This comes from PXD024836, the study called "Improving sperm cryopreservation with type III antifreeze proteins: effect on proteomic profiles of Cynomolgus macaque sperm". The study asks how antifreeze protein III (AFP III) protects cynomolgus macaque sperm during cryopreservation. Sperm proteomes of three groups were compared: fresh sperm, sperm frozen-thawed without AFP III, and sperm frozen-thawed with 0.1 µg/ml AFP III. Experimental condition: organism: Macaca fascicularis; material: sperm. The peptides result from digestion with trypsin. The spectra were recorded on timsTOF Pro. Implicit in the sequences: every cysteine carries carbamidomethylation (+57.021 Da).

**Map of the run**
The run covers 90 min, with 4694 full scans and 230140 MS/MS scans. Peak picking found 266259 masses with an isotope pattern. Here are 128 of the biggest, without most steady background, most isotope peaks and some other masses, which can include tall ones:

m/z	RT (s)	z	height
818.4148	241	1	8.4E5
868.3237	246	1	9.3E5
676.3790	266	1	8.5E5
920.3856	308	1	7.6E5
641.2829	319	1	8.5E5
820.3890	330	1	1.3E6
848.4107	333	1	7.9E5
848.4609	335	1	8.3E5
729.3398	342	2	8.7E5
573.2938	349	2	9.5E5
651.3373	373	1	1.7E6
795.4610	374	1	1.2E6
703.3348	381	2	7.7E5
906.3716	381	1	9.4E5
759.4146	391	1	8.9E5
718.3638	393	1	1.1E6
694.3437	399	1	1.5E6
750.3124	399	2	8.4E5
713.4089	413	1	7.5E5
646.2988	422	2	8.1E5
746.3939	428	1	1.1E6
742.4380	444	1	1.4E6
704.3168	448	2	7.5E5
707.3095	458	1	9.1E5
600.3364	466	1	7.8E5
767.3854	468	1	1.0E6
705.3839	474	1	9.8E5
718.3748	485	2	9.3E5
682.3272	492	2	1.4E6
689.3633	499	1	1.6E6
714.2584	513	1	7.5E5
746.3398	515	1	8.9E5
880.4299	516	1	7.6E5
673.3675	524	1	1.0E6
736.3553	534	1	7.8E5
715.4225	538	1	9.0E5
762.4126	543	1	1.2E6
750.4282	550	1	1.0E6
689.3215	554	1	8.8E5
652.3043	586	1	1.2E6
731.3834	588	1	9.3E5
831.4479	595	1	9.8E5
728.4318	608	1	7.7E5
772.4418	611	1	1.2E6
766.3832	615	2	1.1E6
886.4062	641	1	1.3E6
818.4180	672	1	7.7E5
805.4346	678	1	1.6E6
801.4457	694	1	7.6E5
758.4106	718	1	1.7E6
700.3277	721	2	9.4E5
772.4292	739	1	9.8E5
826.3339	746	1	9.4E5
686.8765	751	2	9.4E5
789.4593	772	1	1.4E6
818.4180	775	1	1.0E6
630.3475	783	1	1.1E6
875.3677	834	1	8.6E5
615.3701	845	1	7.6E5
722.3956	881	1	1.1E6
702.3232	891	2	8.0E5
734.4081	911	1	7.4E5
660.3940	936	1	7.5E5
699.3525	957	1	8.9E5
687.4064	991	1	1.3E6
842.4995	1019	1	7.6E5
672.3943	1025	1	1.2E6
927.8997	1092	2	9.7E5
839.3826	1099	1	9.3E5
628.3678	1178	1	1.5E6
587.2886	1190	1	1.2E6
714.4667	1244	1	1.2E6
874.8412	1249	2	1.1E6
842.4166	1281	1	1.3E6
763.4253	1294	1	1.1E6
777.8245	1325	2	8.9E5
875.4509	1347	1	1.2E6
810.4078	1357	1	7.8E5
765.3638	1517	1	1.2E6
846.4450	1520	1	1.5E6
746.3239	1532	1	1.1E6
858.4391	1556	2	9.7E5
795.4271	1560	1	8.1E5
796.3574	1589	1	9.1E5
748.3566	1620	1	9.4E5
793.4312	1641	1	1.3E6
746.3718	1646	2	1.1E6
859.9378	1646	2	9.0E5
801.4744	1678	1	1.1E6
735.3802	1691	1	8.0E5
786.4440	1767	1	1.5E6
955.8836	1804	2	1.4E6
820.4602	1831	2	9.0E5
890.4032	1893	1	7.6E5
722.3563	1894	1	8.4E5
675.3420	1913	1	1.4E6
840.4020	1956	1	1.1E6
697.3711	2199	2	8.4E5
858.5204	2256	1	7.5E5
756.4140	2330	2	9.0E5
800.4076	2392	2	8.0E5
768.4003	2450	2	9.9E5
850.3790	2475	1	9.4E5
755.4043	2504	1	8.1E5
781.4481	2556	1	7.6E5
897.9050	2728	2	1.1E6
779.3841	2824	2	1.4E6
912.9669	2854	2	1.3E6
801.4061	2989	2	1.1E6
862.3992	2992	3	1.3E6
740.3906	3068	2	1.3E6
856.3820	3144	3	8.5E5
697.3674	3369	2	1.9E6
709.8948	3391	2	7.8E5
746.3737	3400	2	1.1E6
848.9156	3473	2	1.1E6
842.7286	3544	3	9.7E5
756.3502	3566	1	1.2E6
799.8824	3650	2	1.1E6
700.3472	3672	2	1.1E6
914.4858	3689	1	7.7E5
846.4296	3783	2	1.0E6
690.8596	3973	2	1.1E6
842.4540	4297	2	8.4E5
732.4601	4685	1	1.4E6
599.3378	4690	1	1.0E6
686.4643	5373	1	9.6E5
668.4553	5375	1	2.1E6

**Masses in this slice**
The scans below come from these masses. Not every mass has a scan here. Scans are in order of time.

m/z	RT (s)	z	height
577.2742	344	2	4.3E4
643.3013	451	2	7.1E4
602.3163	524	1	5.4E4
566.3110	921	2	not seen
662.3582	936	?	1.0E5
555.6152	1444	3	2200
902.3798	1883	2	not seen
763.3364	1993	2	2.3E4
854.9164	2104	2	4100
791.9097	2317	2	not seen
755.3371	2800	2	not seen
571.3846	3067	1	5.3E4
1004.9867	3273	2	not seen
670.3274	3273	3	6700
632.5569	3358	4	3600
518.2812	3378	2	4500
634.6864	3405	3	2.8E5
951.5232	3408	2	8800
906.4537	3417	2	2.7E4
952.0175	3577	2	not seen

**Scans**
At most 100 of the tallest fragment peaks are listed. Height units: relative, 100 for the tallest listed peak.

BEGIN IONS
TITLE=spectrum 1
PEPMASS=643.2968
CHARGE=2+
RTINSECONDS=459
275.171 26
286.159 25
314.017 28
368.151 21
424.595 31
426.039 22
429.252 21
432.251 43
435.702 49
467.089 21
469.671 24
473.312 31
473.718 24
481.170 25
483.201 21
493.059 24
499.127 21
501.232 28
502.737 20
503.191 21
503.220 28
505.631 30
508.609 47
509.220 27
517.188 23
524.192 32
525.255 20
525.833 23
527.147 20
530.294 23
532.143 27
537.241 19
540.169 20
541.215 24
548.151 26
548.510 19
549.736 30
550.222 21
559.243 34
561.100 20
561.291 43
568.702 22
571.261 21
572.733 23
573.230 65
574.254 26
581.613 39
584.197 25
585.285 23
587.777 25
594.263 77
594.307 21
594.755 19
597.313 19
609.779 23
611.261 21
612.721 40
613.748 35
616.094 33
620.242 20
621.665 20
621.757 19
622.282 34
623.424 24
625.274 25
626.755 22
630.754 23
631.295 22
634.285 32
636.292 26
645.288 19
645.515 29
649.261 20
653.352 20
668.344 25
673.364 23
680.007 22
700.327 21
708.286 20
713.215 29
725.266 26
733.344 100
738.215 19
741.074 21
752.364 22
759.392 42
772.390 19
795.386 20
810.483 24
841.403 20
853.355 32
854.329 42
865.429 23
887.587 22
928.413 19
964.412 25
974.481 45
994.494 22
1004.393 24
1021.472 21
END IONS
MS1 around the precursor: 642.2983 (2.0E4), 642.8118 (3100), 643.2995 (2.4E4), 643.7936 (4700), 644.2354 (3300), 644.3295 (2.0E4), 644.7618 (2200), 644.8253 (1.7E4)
Assignment: VANMHGDETVGR (prob. 45%)
Matched peaks:
* 733.344 = y7
* 435.702 = y8^2+
* 561.291 = y5
* 432.251 = y4
* 854.329 = b8
* 634.285 = p-18^2+
* 853.355 = y8-17
* 549.736 = y10-17^2+
* 501.232 = y9^2+
* 708.286 = b7-17

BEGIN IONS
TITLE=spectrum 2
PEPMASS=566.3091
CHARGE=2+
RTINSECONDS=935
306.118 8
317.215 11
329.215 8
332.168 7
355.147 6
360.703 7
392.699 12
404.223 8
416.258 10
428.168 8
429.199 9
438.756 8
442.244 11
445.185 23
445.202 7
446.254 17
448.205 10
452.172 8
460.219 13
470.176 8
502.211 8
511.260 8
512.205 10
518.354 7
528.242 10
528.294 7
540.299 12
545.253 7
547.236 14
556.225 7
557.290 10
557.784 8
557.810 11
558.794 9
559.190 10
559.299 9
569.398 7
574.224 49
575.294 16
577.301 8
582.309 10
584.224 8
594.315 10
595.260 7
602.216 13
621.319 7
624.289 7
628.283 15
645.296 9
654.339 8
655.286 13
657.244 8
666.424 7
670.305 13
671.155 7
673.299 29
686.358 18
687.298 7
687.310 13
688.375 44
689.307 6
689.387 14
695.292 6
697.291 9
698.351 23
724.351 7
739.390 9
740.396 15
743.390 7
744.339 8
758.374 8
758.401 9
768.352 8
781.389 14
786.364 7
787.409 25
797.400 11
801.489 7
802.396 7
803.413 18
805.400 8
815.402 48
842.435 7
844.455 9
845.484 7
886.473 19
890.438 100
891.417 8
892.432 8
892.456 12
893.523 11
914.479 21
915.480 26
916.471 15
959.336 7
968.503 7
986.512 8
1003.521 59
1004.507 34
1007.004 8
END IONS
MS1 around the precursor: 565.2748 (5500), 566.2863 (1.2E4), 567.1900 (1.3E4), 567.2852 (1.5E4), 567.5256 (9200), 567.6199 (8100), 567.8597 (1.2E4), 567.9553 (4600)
Assignment: KLSDLEEVAK (prob. 99%)
Matched peaks:
* 890.438 = y8
* 1003.521 = y9
* 815.402 = b7
* 688.375 = y6
* 787.409 = a7
* 445.185 = int. SDLE
* 914.479 = b8
* 886.473 = a8
* 686.358 = b6
* 803.413 = y7
* 446.254 = y4
* 575.294 = y5
* 540.299 = b5-17
* 557.810 = p-17^2+
* 317.215 = y3
* 797.400 = b7-18
* 557.290 = y5-18
* 986.512 = y9-17
* 329.215 = b3
* 786.364 = y7-17
* 968.503 = b9-17

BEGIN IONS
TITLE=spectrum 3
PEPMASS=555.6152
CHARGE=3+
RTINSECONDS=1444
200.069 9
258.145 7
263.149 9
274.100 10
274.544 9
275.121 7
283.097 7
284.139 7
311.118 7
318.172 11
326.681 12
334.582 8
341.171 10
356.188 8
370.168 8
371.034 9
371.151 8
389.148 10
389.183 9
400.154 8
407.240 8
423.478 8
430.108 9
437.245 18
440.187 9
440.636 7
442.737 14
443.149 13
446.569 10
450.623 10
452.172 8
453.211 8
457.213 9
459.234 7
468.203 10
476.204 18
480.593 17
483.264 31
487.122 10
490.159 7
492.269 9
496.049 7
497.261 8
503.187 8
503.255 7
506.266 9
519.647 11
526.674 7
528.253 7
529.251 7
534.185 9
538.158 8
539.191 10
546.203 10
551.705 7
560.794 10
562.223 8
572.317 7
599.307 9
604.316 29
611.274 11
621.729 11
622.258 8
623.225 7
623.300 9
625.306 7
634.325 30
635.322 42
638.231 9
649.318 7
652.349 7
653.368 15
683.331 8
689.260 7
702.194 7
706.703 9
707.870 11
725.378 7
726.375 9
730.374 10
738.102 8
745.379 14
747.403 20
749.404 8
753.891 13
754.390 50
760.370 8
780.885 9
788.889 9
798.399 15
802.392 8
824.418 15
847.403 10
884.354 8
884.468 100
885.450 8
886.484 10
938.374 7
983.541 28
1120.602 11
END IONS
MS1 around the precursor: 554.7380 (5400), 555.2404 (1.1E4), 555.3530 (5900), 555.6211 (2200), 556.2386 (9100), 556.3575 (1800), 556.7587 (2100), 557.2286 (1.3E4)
Assignment: ASGELSHVHIQSMLR (prob. 99%)
Matched peaks:
* 884.468 = y7
* 483.264 = y8-18^2+
* 634.325 = y5
* 604.316 = y10^2+
* 983.541 = y8
* 747.403 = y6
* 437.245 = int. LSHV
* 745.379 = y13-17^2+
* 442.737 = y7^2+
* 753.891 = y13^2+
* 1120.602 = y9
* 560.794 = y9^2+
* 730.374 = y6-17
* 274.100 = int. SGE
* 492.269 = y8^2+
* 506.266 = y4
* 788.889 = y14-17^2+
* 652.349 = y11-17^2+
* 725.378 = y12^2+

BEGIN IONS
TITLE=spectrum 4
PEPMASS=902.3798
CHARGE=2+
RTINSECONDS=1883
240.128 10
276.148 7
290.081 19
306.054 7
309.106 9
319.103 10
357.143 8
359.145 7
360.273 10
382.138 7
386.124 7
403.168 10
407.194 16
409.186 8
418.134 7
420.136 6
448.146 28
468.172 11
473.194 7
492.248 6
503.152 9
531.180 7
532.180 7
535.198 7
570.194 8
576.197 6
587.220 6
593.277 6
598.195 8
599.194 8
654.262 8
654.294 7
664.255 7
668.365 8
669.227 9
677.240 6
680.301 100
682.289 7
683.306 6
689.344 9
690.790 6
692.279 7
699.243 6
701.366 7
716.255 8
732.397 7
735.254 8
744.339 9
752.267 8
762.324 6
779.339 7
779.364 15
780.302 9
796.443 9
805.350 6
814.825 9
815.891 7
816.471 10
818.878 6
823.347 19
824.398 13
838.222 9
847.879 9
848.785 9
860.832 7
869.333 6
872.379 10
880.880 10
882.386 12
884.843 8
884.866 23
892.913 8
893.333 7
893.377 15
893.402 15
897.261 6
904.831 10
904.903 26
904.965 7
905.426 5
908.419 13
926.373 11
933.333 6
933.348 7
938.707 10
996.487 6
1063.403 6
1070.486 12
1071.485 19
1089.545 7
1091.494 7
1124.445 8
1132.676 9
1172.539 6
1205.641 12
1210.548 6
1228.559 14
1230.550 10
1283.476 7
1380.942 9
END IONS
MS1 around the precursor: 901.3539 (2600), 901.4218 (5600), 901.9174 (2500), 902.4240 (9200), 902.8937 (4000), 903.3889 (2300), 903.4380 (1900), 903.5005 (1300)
Assignment: GTCEQGTYQVSWMEK (prob. 99%)
Matched peaks:
* 680.301 = y5
* 448.146 = b4
* 823.347 = y13^2+
* 407.194 = y3
* 779.364 = y6
* 893.377 = p-18^2+
* 1228.559 = y10
* 1070.486 = y8
* 319.103 = b3
* 814.825 = y13-17^2+
* 716.255 = b7-18
* 1124.445 = b10
* 418.134 = int. CEQ
* 276.148 = y2
* 576.197 = b5
* 593.277 = y4
* 1210.548 = y10-18

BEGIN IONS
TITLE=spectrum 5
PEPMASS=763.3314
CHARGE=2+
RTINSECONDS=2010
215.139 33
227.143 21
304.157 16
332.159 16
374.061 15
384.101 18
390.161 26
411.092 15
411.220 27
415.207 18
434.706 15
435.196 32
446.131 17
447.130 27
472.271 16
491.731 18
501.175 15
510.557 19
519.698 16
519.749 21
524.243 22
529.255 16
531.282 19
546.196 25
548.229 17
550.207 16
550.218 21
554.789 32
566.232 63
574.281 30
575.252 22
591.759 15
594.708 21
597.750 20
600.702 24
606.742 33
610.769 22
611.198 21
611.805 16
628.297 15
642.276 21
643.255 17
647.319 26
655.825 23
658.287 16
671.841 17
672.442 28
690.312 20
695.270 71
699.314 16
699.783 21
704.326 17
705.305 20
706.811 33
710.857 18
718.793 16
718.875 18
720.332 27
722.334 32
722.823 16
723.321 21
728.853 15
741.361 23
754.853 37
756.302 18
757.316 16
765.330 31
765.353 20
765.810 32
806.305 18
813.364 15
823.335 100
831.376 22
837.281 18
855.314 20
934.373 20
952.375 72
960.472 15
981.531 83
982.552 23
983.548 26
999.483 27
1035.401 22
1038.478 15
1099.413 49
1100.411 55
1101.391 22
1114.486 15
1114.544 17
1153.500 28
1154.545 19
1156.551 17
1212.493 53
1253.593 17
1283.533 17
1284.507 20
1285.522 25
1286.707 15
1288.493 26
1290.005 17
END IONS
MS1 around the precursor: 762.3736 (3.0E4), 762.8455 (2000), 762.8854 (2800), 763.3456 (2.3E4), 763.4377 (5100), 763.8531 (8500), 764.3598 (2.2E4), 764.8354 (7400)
Assignment: ELALM(ox)EQEMMER (prob. 99%)
Matched peaks:
* 823.335 = y6
* 952.375 = y7
* 695.270 = y5
* 566.232 = y4
* 1100.411 = y8 M+1
* 1212.493 = y9
* 1099.413 = y8
* 606.742 = y9^2+
* 215.139 = a2
* 435.196 = y3
* 574.281 = b5
* 831.376 = b7
* 550.218 = y8^2+
* 642.276 = y10^2+
* 690.312 = y11-17^2+
* 934.373 = y7-18
* 597.750 = y9-18^2+
* 806.305 = y6-17
* 548.229 = y4-18
* 1283.533 = y10
* 304.157 = y2
* 332.159 = int. ALM(ox)
* 813.364 = b7-18

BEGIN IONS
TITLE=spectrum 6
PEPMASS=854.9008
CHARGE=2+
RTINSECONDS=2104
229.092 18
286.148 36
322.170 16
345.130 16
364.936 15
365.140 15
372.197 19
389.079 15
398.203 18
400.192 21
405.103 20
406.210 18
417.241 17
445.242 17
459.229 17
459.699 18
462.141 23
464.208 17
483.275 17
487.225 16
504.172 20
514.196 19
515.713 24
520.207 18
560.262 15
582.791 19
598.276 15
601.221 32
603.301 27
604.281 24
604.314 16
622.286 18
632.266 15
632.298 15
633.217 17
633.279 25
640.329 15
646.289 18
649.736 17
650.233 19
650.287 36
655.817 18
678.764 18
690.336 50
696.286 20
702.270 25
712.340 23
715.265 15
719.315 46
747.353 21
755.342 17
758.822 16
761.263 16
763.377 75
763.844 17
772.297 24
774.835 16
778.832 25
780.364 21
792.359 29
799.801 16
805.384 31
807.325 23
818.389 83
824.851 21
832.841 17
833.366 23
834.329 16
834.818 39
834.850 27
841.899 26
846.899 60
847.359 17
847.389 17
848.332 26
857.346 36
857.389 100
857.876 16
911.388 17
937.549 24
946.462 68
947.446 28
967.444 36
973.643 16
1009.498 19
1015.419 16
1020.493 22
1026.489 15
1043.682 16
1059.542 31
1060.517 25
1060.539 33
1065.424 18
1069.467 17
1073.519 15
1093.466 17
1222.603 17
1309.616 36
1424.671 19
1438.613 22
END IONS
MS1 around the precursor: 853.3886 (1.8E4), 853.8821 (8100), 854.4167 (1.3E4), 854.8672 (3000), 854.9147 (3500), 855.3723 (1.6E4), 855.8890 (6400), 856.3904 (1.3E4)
Assignment: VWNSYLQQSGEIER (prob. 90%)
Matched peaks:
* 818.389 = y7
* 763.377 = b6
* 946.462 = y8
* 690.336 = y6
* 286.148 = y2-18
* 1309.616 = y11
* 650.287 = b5
* 1060.539 = y9 M+1
* 805.384 = y13^2+
* 1059.542 = y9
* 603.301 = y5
* 633.279 = b5-17
* 712.340 = y12^2+
* 400.192 = b3
* 372.197 = a3
* 459.229 = a4
* 1222.603 = y10
* 417.241 = y3
* 487.225 = b4
* 365.140 = int. NSY
* 632.266 = b5-18

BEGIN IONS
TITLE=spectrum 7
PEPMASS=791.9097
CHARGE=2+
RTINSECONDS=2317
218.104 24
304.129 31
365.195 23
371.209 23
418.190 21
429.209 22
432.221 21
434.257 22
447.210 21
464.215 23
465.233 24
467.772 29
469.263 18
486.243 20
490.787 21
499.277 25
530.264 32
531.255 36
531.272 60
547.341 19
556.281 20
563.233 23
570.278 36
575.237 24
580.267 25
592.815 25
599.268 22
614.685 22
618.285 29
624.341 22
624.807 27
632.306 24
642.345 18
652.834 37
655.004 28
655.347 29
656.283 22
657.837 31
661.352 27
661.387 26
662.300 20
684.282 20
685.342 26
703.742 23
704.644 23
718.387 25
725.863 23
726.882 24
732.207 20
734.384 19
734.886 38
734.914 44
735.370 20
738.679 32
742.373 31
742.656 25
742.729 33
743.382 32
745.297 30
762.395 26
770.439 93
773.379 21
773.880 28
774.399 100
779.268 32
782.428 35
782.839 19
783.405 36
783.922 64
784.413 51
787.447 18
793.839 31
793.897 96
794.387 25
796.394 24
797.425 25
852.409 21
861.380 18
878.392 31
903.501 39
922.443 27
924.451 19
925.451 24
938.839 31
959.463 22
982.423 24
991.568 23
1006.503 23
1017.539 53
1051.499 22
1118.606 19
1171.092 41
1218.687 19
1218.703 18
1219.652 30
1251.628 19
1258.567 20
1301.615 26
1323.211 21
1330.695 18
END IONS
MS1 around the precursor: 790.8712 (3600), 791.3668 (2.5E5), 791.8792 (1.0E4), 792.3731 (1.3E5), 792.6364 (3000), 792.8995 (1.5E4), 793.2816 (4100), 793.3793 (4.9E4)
Assignment: VYTTTNLENISSLK (prob. 90%)
Matched peaks:
* 1017.539 = y9
* 903.501 = y8
* 783.405 = p-17^2+
* 742.373 = y13^2+
* 1219.652 = y11
* 922.443 = b8
* 661.387 = y6
* 465.233 = b4
* 434.257 = y4
* 662.300 = b6-18
* 547.341 = y5
* 1118.606 = y10

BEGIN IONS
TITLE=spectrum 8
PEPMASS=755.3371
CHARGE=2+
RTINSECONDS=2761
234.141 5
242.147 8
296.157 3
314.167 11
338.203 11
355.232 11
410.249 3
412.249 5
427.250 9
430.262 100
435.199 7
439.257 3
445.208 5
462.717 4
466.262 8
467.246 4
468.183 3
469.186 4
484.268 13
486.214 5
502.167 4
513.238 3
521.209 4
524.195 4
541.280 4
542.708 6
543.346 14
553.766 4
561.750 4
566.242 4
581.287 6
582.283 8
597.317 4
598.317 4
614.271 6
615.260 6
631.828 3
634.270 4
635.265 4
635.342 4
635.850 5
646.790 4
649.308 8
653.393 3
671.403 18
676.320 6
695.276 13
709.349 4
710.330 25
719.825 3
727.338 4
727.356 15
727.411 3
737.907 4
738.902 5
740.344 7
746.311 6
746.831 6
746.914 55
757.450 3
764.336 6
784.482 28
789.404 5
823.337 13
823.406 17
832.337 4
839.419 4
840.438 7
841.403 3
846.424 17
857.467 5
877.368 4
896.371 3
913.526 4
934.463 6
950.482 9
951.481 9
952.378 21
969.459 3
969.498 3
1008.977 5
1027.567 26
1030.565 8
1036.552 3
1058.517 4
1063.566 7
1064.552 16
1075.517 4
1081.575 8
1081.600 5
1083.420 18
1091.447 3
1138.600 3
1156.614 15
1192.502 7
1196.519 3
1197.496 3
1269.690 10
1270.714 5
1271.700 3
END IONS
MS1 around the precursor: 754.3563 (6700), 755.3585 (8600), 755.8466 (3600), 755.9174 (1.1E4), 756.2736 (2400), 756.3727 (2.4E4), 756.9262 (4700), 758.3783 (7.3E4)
Relative to scan 5, this peptide measures about 15.99 Da lighter. Recurring here: scan 5's y3, y4, y5, y6 and y7. Shifted by that mass, divided by the ion's charge: that scan's y8 to 1083.420, y9 to 1196.519, y10^2+ to 634.270.
Assignment: ELALMEQEMMER (prob. 90%)
Matched peaks:
* 952.378 = y7
* 1083.420 = y8
* 823.337 = y6
* 695.276 = y5
* 314.167 = b3
* 427.250 = b4
* 435.199 = y3
* 746.831 = p-17^2+
* 634.270 = y10^2+
* 566.242 = y4
* 1196.519 = y9
* 468.183 = y7-17^2+
* 296.157 = b3-18
Another precursor seems to contribute: QILENELQIPVSK (2+, m/z 755.92): y2 234.141, b2 242.147, b3 355.232, y4 430.262, y5 543.346, b5 598.317, y6 671.403, b6 727.356, y7 784.482, b7 840.438, y8 913.526, y9 1027.567, b9 1081.575, y10 1156.614, y11 1269.690

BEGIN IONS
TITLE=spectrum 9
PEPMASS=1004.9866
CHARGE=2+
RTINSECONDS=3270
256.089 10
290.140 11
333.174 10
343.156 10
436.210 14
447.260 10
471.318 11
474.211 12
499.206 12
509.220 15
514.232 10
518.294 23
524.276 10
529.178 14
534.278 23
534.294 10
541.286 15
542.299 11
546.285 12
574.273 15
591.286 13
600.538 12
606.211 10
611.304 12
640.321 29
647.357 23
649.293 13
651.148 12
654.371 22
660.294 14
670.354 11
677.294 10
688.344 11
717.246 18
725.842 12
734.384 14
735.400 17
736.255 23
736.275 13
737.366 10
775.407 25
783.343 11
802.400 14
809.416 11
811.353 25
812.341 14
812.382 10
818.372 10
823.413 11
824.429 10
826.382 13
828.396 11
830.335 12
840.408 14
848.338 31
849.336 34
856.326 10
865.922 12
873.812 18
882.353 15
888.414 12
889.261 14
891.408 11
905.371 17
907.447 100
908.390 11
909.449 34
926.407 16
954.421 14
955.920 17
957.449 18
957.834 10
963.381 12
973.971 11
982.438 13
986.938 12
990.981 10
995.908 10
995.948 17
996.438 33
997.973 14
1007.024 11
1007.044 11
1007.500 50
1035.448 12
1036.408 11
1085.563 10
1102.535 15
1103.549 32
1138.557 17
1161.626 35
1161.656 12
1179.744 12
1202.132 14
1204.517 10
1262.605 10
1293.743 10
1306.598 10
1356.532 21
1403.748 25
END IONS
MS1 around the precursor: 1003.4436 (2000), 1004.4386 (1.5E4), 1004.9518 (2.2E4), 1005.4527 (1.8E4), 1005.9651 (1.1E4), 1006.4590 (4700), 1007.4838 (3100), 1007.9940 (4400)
Assignment: AGDTTCEIGSGILSLSNVSK (prob. 90%)
Matched peaks:
* 848.338 = b8
* 1403.748 = y14
* 717.246 = b7-18
* 905.371 = b9
* 1161.656 = y12
* 830.335 = b8-18
* 606.211 = b6
* 447.260 = y4
* 824.429 = y16-17^2+
* 534.294 = y5

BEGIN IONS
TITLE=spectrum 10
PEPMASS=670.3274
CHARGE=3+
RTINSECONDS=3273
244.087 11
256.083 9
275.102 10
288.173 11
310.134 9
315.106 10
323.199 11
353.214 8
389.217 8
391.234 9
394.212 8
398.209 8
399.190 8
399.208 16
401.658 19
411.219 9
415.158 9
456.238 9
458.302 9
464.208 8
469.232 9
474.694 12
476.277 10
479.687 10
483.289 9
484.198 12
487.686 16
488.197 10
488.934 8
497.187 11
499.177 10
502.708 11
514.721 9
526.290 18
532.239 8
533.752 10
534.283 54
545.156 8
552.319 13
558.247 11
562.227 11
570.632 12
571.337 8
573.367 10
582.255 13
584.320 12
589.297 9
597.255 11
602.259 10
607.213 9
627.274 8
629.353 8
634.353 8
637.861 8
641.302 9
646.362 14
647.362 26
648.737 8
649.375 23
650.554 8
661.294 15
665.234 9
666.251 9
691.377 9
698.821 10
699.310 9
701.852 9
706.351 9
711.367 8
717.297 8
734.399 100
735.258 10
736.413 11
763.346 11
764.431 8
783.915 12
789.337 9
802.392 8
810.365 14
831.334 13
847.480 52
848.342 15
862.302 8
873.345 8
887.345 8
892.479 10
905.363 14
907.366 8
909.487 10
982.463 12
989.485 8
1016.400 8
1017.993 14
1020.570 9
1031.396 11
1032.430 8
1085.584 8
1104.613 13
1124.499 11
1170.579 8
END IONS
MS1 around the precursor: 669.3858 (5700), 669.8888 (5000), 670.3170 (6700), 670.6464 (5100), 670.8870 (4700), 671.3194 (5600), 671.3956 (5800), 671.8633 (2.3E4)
Same neutral mass as scan 9, at another charge and at about the same time. Shared peaks include scan 9's b8, b9 and y5.
Assignment: AGDTTCEIGSGILSLSNVSK (prob. 90%)
Matched peaks:
* 734.399 = y7
* 534.283 = y5
* 847.480 = y8
* 647.362 = y6
* 848.342 = b8
* 905.363 = b9
* 1104.613 = y11
* 1031.396 = b11-18
* 244.087 = b3
* 735.258 = b7
* 589.297 = y17^3+
* 629.353 = y6-18
* 637.861 = y13^2+
* 887.345 = b9-18

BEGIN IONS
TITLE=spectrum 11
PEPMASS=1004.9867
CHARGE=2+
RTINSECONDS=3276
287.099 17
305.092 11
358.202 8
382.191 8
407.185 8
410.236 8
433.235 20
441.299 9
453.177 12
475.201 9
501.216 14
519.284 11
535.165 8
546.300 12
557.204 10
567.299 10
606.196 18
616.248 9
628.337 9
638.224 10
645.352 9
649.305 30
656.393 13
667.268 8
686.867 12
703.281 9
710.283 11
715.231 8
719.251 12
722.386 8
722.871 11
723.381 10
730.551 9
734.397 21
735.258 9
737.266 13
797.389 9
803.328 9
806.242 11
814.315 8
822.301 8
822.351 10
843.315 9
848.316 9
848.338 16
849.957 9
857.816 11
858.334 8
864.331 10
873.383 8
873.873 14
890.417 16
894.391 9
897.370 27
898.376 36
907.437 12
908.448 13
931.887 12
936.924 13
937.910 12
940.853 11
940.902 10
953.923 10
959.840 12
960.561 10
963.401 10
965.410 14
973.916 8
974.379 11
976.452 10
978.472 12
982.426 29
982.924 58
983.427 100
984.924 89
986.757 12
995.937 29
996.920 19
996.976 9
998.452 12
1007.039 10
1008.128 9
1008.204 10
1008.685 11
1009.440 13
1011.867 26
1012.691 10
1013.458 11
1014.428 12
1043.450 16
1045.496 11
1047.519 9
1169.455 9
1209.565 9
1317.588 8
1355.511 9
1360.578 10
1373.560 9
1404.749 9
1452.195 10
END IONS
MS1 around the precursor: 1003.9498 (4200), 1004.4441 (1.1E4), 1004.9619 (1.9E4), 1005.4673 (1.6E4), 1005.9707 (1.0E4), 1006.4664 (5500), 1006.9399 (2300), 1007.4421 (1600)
The same neutral mass as scan 10, at another charge and at about the same time. Recurring here: scan 10's b7, b8 and y7.
Assignment: AGDTTCEIGSGILSLSNVSK (prob. 60%)
Matched peaks:
* 734.397 = y7
* 848.338 = b8
* 974.379 = b10-18
* 960.561 = y9
* 735.258 = b7

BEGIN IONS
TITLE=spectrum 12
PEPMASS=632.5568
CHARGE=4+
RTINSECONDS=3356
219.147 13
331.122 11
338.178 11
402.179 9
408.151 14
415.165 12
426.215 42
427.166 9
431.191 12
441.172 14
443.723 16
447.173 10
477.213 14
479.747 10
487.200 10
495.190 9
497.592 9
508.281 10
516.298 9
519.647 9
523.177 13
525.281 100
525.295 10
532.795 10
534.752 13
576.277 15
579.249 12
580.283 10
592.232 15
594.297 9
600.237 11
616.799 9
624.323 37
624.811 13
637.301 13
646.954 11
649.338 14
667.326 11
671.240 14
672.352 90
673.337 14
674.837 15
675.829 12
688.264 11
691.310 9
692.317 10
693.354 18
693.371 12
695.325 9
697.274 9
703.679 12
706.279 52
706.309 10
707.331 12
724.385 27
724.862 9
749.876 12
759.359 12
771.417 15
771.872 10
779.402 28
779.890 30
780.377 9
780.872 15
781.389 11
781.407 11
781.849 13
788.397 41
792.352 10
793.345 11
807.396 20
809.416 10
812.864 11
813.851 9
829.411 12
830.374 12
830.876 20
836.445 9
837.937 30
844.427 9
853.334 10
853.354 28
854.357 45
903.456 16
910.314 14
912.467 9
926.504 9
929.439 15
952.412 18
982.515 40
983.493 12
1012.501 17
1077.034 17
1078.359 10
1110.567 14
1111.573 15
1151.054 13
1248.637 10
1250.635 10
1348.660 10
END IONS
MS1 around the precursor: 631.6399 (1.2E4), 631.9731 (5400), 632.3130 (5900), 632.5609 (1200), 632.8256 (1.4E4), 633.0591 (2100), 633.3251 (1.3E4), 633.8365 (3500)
Assignment: PMFESNFVQVTHQGGPVFVNHR (prob. 99%)
Matched peaks:
* 672.352 = y5
* 706.279 = b6
* 426.215 = y3
* 788.397 = y14^2+
* 982.515 = y9
* 624.323 = y11^2+
* 779.890 = y14-17^2+
* 837.937 = y15^2+
* 779.402 = y14-18^2+
* 853.354 = b7
* 724.385 = y13^2+
* 830.876 = b15^2+ M+1
* 952.412 = b8
* 1111.573 = y10 M+1
* 592.232 = b5
* 674.837 = y12^2+
* 771.417 = y6
* 408.151 = int. MFE
* 1110.567 = y10
* 830.374 = b15^2+
* 829.411 = y15-17^2+
* 338.178 = int. VTH
* 688.264 = b6-18
* 331.122 = int. ESN
* 793.345 = b14-17^2+
* 525.295 = y4
* 1348.660 = y12
* 487.200 = b4-18

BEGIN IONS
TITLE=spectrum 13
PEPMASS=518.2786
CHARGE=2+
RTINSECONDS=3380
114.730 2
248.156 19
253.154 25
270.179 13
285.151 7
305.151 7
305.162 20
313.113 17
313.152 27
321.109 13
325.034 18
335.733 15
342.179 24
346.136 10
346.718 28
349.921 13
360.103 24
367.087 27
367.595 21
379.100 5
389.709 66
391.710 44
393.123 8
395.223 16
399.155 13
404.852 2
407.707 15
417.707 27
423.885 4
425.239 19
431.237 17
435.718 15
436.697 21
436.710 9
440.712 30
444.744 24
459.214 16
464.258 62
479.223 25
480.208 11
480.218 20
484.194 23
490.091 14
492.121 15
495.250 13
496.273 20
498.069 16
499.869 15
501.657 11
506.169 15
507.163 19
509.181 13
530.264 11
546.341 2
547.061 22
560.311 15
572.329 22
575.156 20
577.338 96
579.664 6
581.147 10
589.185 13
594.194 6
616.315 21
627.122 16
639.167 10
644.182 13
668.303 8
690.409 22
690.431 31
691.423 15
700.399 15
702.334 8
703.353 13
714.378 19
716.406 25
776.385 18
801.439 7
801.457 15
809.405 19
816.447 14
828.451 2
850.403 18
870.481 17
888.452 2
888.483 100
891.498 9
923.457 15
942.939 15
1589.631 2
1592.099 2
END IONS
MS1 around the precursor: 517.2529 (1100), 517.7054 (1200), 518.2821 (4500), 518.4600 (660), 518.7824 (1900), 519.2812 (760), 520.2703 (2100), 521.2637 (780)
Assignment: FDT(-h2o)LLAAFR (prob. 55%) or FD(-h2o)TLLAAFR (prob. 35%)
Matched peaks under the best match:
* 888.483 = y8
* 577.338 = y5
* 464.258 = y4
* 690.431 = y6
* 444.744 = y8^2+
* 305.162 = y2-17
* 714.378 = b7
* 870.481 = y8-18
* 459.214 = b4
* 560.311 = y5-17
* 346.136 = b3

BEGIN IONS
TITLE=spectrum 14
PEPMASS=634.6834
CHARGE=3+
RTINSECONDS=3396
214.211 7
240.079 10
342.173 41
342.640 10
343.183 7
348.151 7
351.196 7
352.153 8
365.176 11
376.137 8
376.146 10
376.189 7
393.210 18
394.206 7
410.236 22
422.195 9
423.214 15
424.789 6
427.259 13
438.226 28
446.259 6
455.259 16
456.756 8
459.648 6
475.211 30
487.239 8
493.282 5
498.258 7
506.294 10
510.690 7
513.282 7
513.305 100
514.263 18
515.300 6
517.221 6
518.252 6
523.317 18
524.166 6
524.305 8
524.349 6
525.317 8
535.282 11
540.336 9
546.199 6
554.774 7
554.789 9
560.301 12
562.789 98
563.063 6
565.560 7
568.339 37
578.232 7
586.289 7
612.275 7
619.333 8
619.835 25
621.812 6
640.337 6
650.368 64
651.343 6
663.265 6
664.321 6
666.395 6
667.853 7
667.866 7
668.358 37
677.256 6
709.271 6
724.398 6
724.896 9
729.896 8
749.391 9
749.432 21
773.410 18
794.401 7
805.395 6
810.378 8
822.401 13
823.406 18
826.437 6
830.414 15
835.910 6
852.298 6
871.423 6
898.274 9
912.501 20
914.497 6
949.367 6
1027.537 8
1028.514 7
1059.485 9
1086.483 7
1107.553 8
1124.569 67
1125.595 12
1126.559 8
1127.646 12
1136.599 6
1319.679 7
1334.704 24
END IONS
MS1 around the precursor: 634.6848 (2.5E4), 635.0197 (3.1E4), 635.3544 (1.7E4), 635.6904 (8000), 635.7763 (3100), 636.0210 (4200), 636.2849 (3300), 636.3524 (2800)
Assignment: LLNNLPLPDYVHPQLR (prob. 99%)
Matched peaks:
* 513.305 = y4
* 562.789 = y9^2+
* 1124.569 = y9
* 650.368 = y5
* 342.173 = int. LNN
* 568.339 = b5
* 475.211 = int. PDYV
* 438.226 = b4-17
* 1334.704 = y11
* 749.432 = y6
* 912.501 = y7
* 514.263 = y8^2+
* 455.259 = b4
* 427.259 = a4
* 376.146 = int. PDY
* 724.896 = y12^2+ M+1
* 1027.537 = y8
* 619.333 = y10^2+
* 456.756 = y7^2+
* 1107.553 = y9-17
* 667.866 = y11^2+
* 612.275 = int. PDYVH
* 1136.599 = b10-17
* 724.398 = y12^2+

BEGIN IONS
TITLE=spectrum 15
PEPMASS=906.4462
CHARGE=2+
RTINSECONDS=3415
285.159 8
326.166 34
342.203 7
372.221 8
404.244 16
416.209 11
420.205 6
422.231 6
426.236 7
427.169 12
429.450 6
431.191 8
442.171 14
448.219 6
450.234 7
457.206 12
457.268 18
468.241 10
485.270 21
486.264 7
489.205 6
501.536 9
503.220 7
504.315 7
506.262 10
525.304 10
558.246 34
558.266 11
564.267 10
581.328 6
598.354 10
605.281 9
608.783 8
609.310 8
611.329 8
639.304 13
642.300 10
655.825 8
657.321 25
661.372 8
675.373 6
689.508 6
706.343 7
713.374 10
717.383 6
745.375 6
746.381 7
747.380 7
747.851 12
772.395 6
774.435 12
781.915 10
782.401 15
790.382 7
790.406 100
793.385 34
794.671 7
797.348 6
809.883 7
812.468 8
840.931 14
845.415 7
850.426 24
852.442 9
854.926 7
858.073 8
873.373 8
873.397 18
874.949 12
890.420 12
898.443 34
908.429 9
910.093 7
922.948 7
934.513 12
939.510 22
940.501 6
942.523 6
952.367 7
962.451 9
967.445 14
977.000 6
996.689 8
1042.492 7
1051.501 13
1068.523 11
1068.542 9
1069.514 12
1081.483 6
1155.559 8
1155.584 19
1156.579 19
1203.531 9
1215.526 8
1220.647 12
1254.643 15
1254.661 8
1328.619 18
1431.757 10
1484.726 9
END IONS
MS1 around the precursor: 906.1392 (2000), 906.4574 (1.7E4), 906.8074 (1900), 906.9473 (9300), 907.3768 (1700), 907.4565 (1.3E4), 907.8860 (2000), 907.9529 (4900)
Assignment: MTPEVVSEQVTSYLTK (prob. 90%)
Matched peaks:
* 790.406 = y14^2+
* 326.166 = int. PEV
* 657.321 = b6
* 939.510 = y8
* 1156.579 = y10 M+1
* 1155.584 = y10
* 873.397 = b8
* 840.931 = y15^2+
* 639.304 = b6-18
* 558.266 = b5
* 416.209 = int. QVTS
* 1068.542 = y9
* 611.329 = y5
* 1254.661 = y11

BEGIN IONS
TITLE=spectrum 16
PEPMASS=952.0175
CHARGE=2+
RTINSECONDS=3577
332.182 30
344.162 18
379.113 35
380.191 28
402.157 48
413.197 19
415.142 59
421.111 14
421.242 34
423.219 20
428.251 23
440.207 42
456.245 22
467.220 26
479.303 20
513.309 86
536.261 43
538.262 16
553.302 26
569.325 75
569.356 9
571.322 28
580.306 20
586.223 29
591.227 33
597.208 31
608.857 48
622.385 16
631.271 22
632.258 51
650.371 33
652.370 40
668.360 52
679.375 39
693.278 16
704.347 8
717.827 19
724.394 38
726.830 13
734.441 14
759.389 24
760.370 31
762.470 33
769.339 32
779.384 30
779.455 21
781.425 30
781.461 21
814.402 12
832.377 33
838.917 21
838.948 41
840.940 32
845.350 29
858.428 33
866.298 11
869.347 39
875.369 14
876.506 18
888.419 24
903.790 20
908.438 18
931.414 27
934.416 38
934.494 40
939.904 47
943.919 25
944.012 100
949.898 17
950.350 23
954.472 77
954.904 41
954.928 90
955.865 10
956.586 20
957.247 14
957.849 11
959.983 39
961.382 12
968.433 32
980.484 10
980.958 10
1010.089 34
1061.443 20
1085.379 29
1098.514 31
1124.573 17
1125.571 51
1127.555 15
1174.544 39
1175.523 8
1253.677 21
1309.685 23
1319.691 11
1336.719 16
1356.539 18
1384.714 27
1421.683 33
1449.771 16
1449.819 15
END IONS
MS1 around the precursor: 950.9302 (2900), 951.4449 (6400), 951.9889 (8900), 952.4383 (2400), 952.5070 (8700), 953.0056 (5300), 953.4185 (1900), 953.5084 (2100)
Relative to scan 14, this peptide measures about 0.99 Da heavier. The peaks in common include scan 14's y4, y5, y9 and y12^2+. Moved by the same mass: that scan's b4 to 456.245, b5 to 569.325.
Assignment: LLN(deam)NLPLPDYVHPQLR (prob. 50%) or LLNN(deam)LPLPDYVHPQLR (prob. 10%)
Matched peaks under the best match:
* 513.309 = y4
* 569.325 = b5
* 838.948 = y14^2+
* 724.394 = y12^2+
* 650.371 = y5
* 781.425 = y13^2+
* 456.245 = b4
* 779.455 = b7
* 1253.677 = b11
* 876.506 = b8
* 1124.573 = y9

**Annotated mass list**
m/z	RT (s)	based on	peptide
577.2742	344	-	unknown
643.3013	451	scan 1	VANMHGDETVGR (only a guess)
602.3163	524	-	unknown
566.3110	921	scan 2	KLSDLEEVAK
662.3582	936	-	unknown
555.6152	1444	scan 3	ASGELSHVHIQSMLR
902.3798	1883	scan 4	GTCEQGTYQVSWMEK
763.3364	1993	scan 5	ELALM(ox)EQEMMER
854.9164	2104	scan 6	VWNSYLQQSGEIER
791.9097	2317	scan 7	VYTTTNLENISSLK
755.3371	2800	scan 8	ELALMEQEMMER
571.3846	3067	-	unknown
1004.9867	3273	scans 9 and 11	AGDTTCEIGSGILSLSNVSK
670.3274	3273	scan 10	AGDTTCEIGSGILSLSNVSK
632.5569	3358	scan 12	PMFESNFVQVTHQGGPVFVNHR
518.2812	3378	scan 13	FDT(-h2o)LLAAFR (site uncertain)
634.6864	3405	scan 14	LLNNLPLPDYVHPQLR
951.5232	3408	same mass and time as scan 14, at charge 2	LLNNLPLPDYVHPQLR
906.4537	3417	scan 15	MTPEVVSEQVTSYLTK
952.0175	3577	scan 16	LLN(deam)NLPLPDYVHPQLR (uncertain)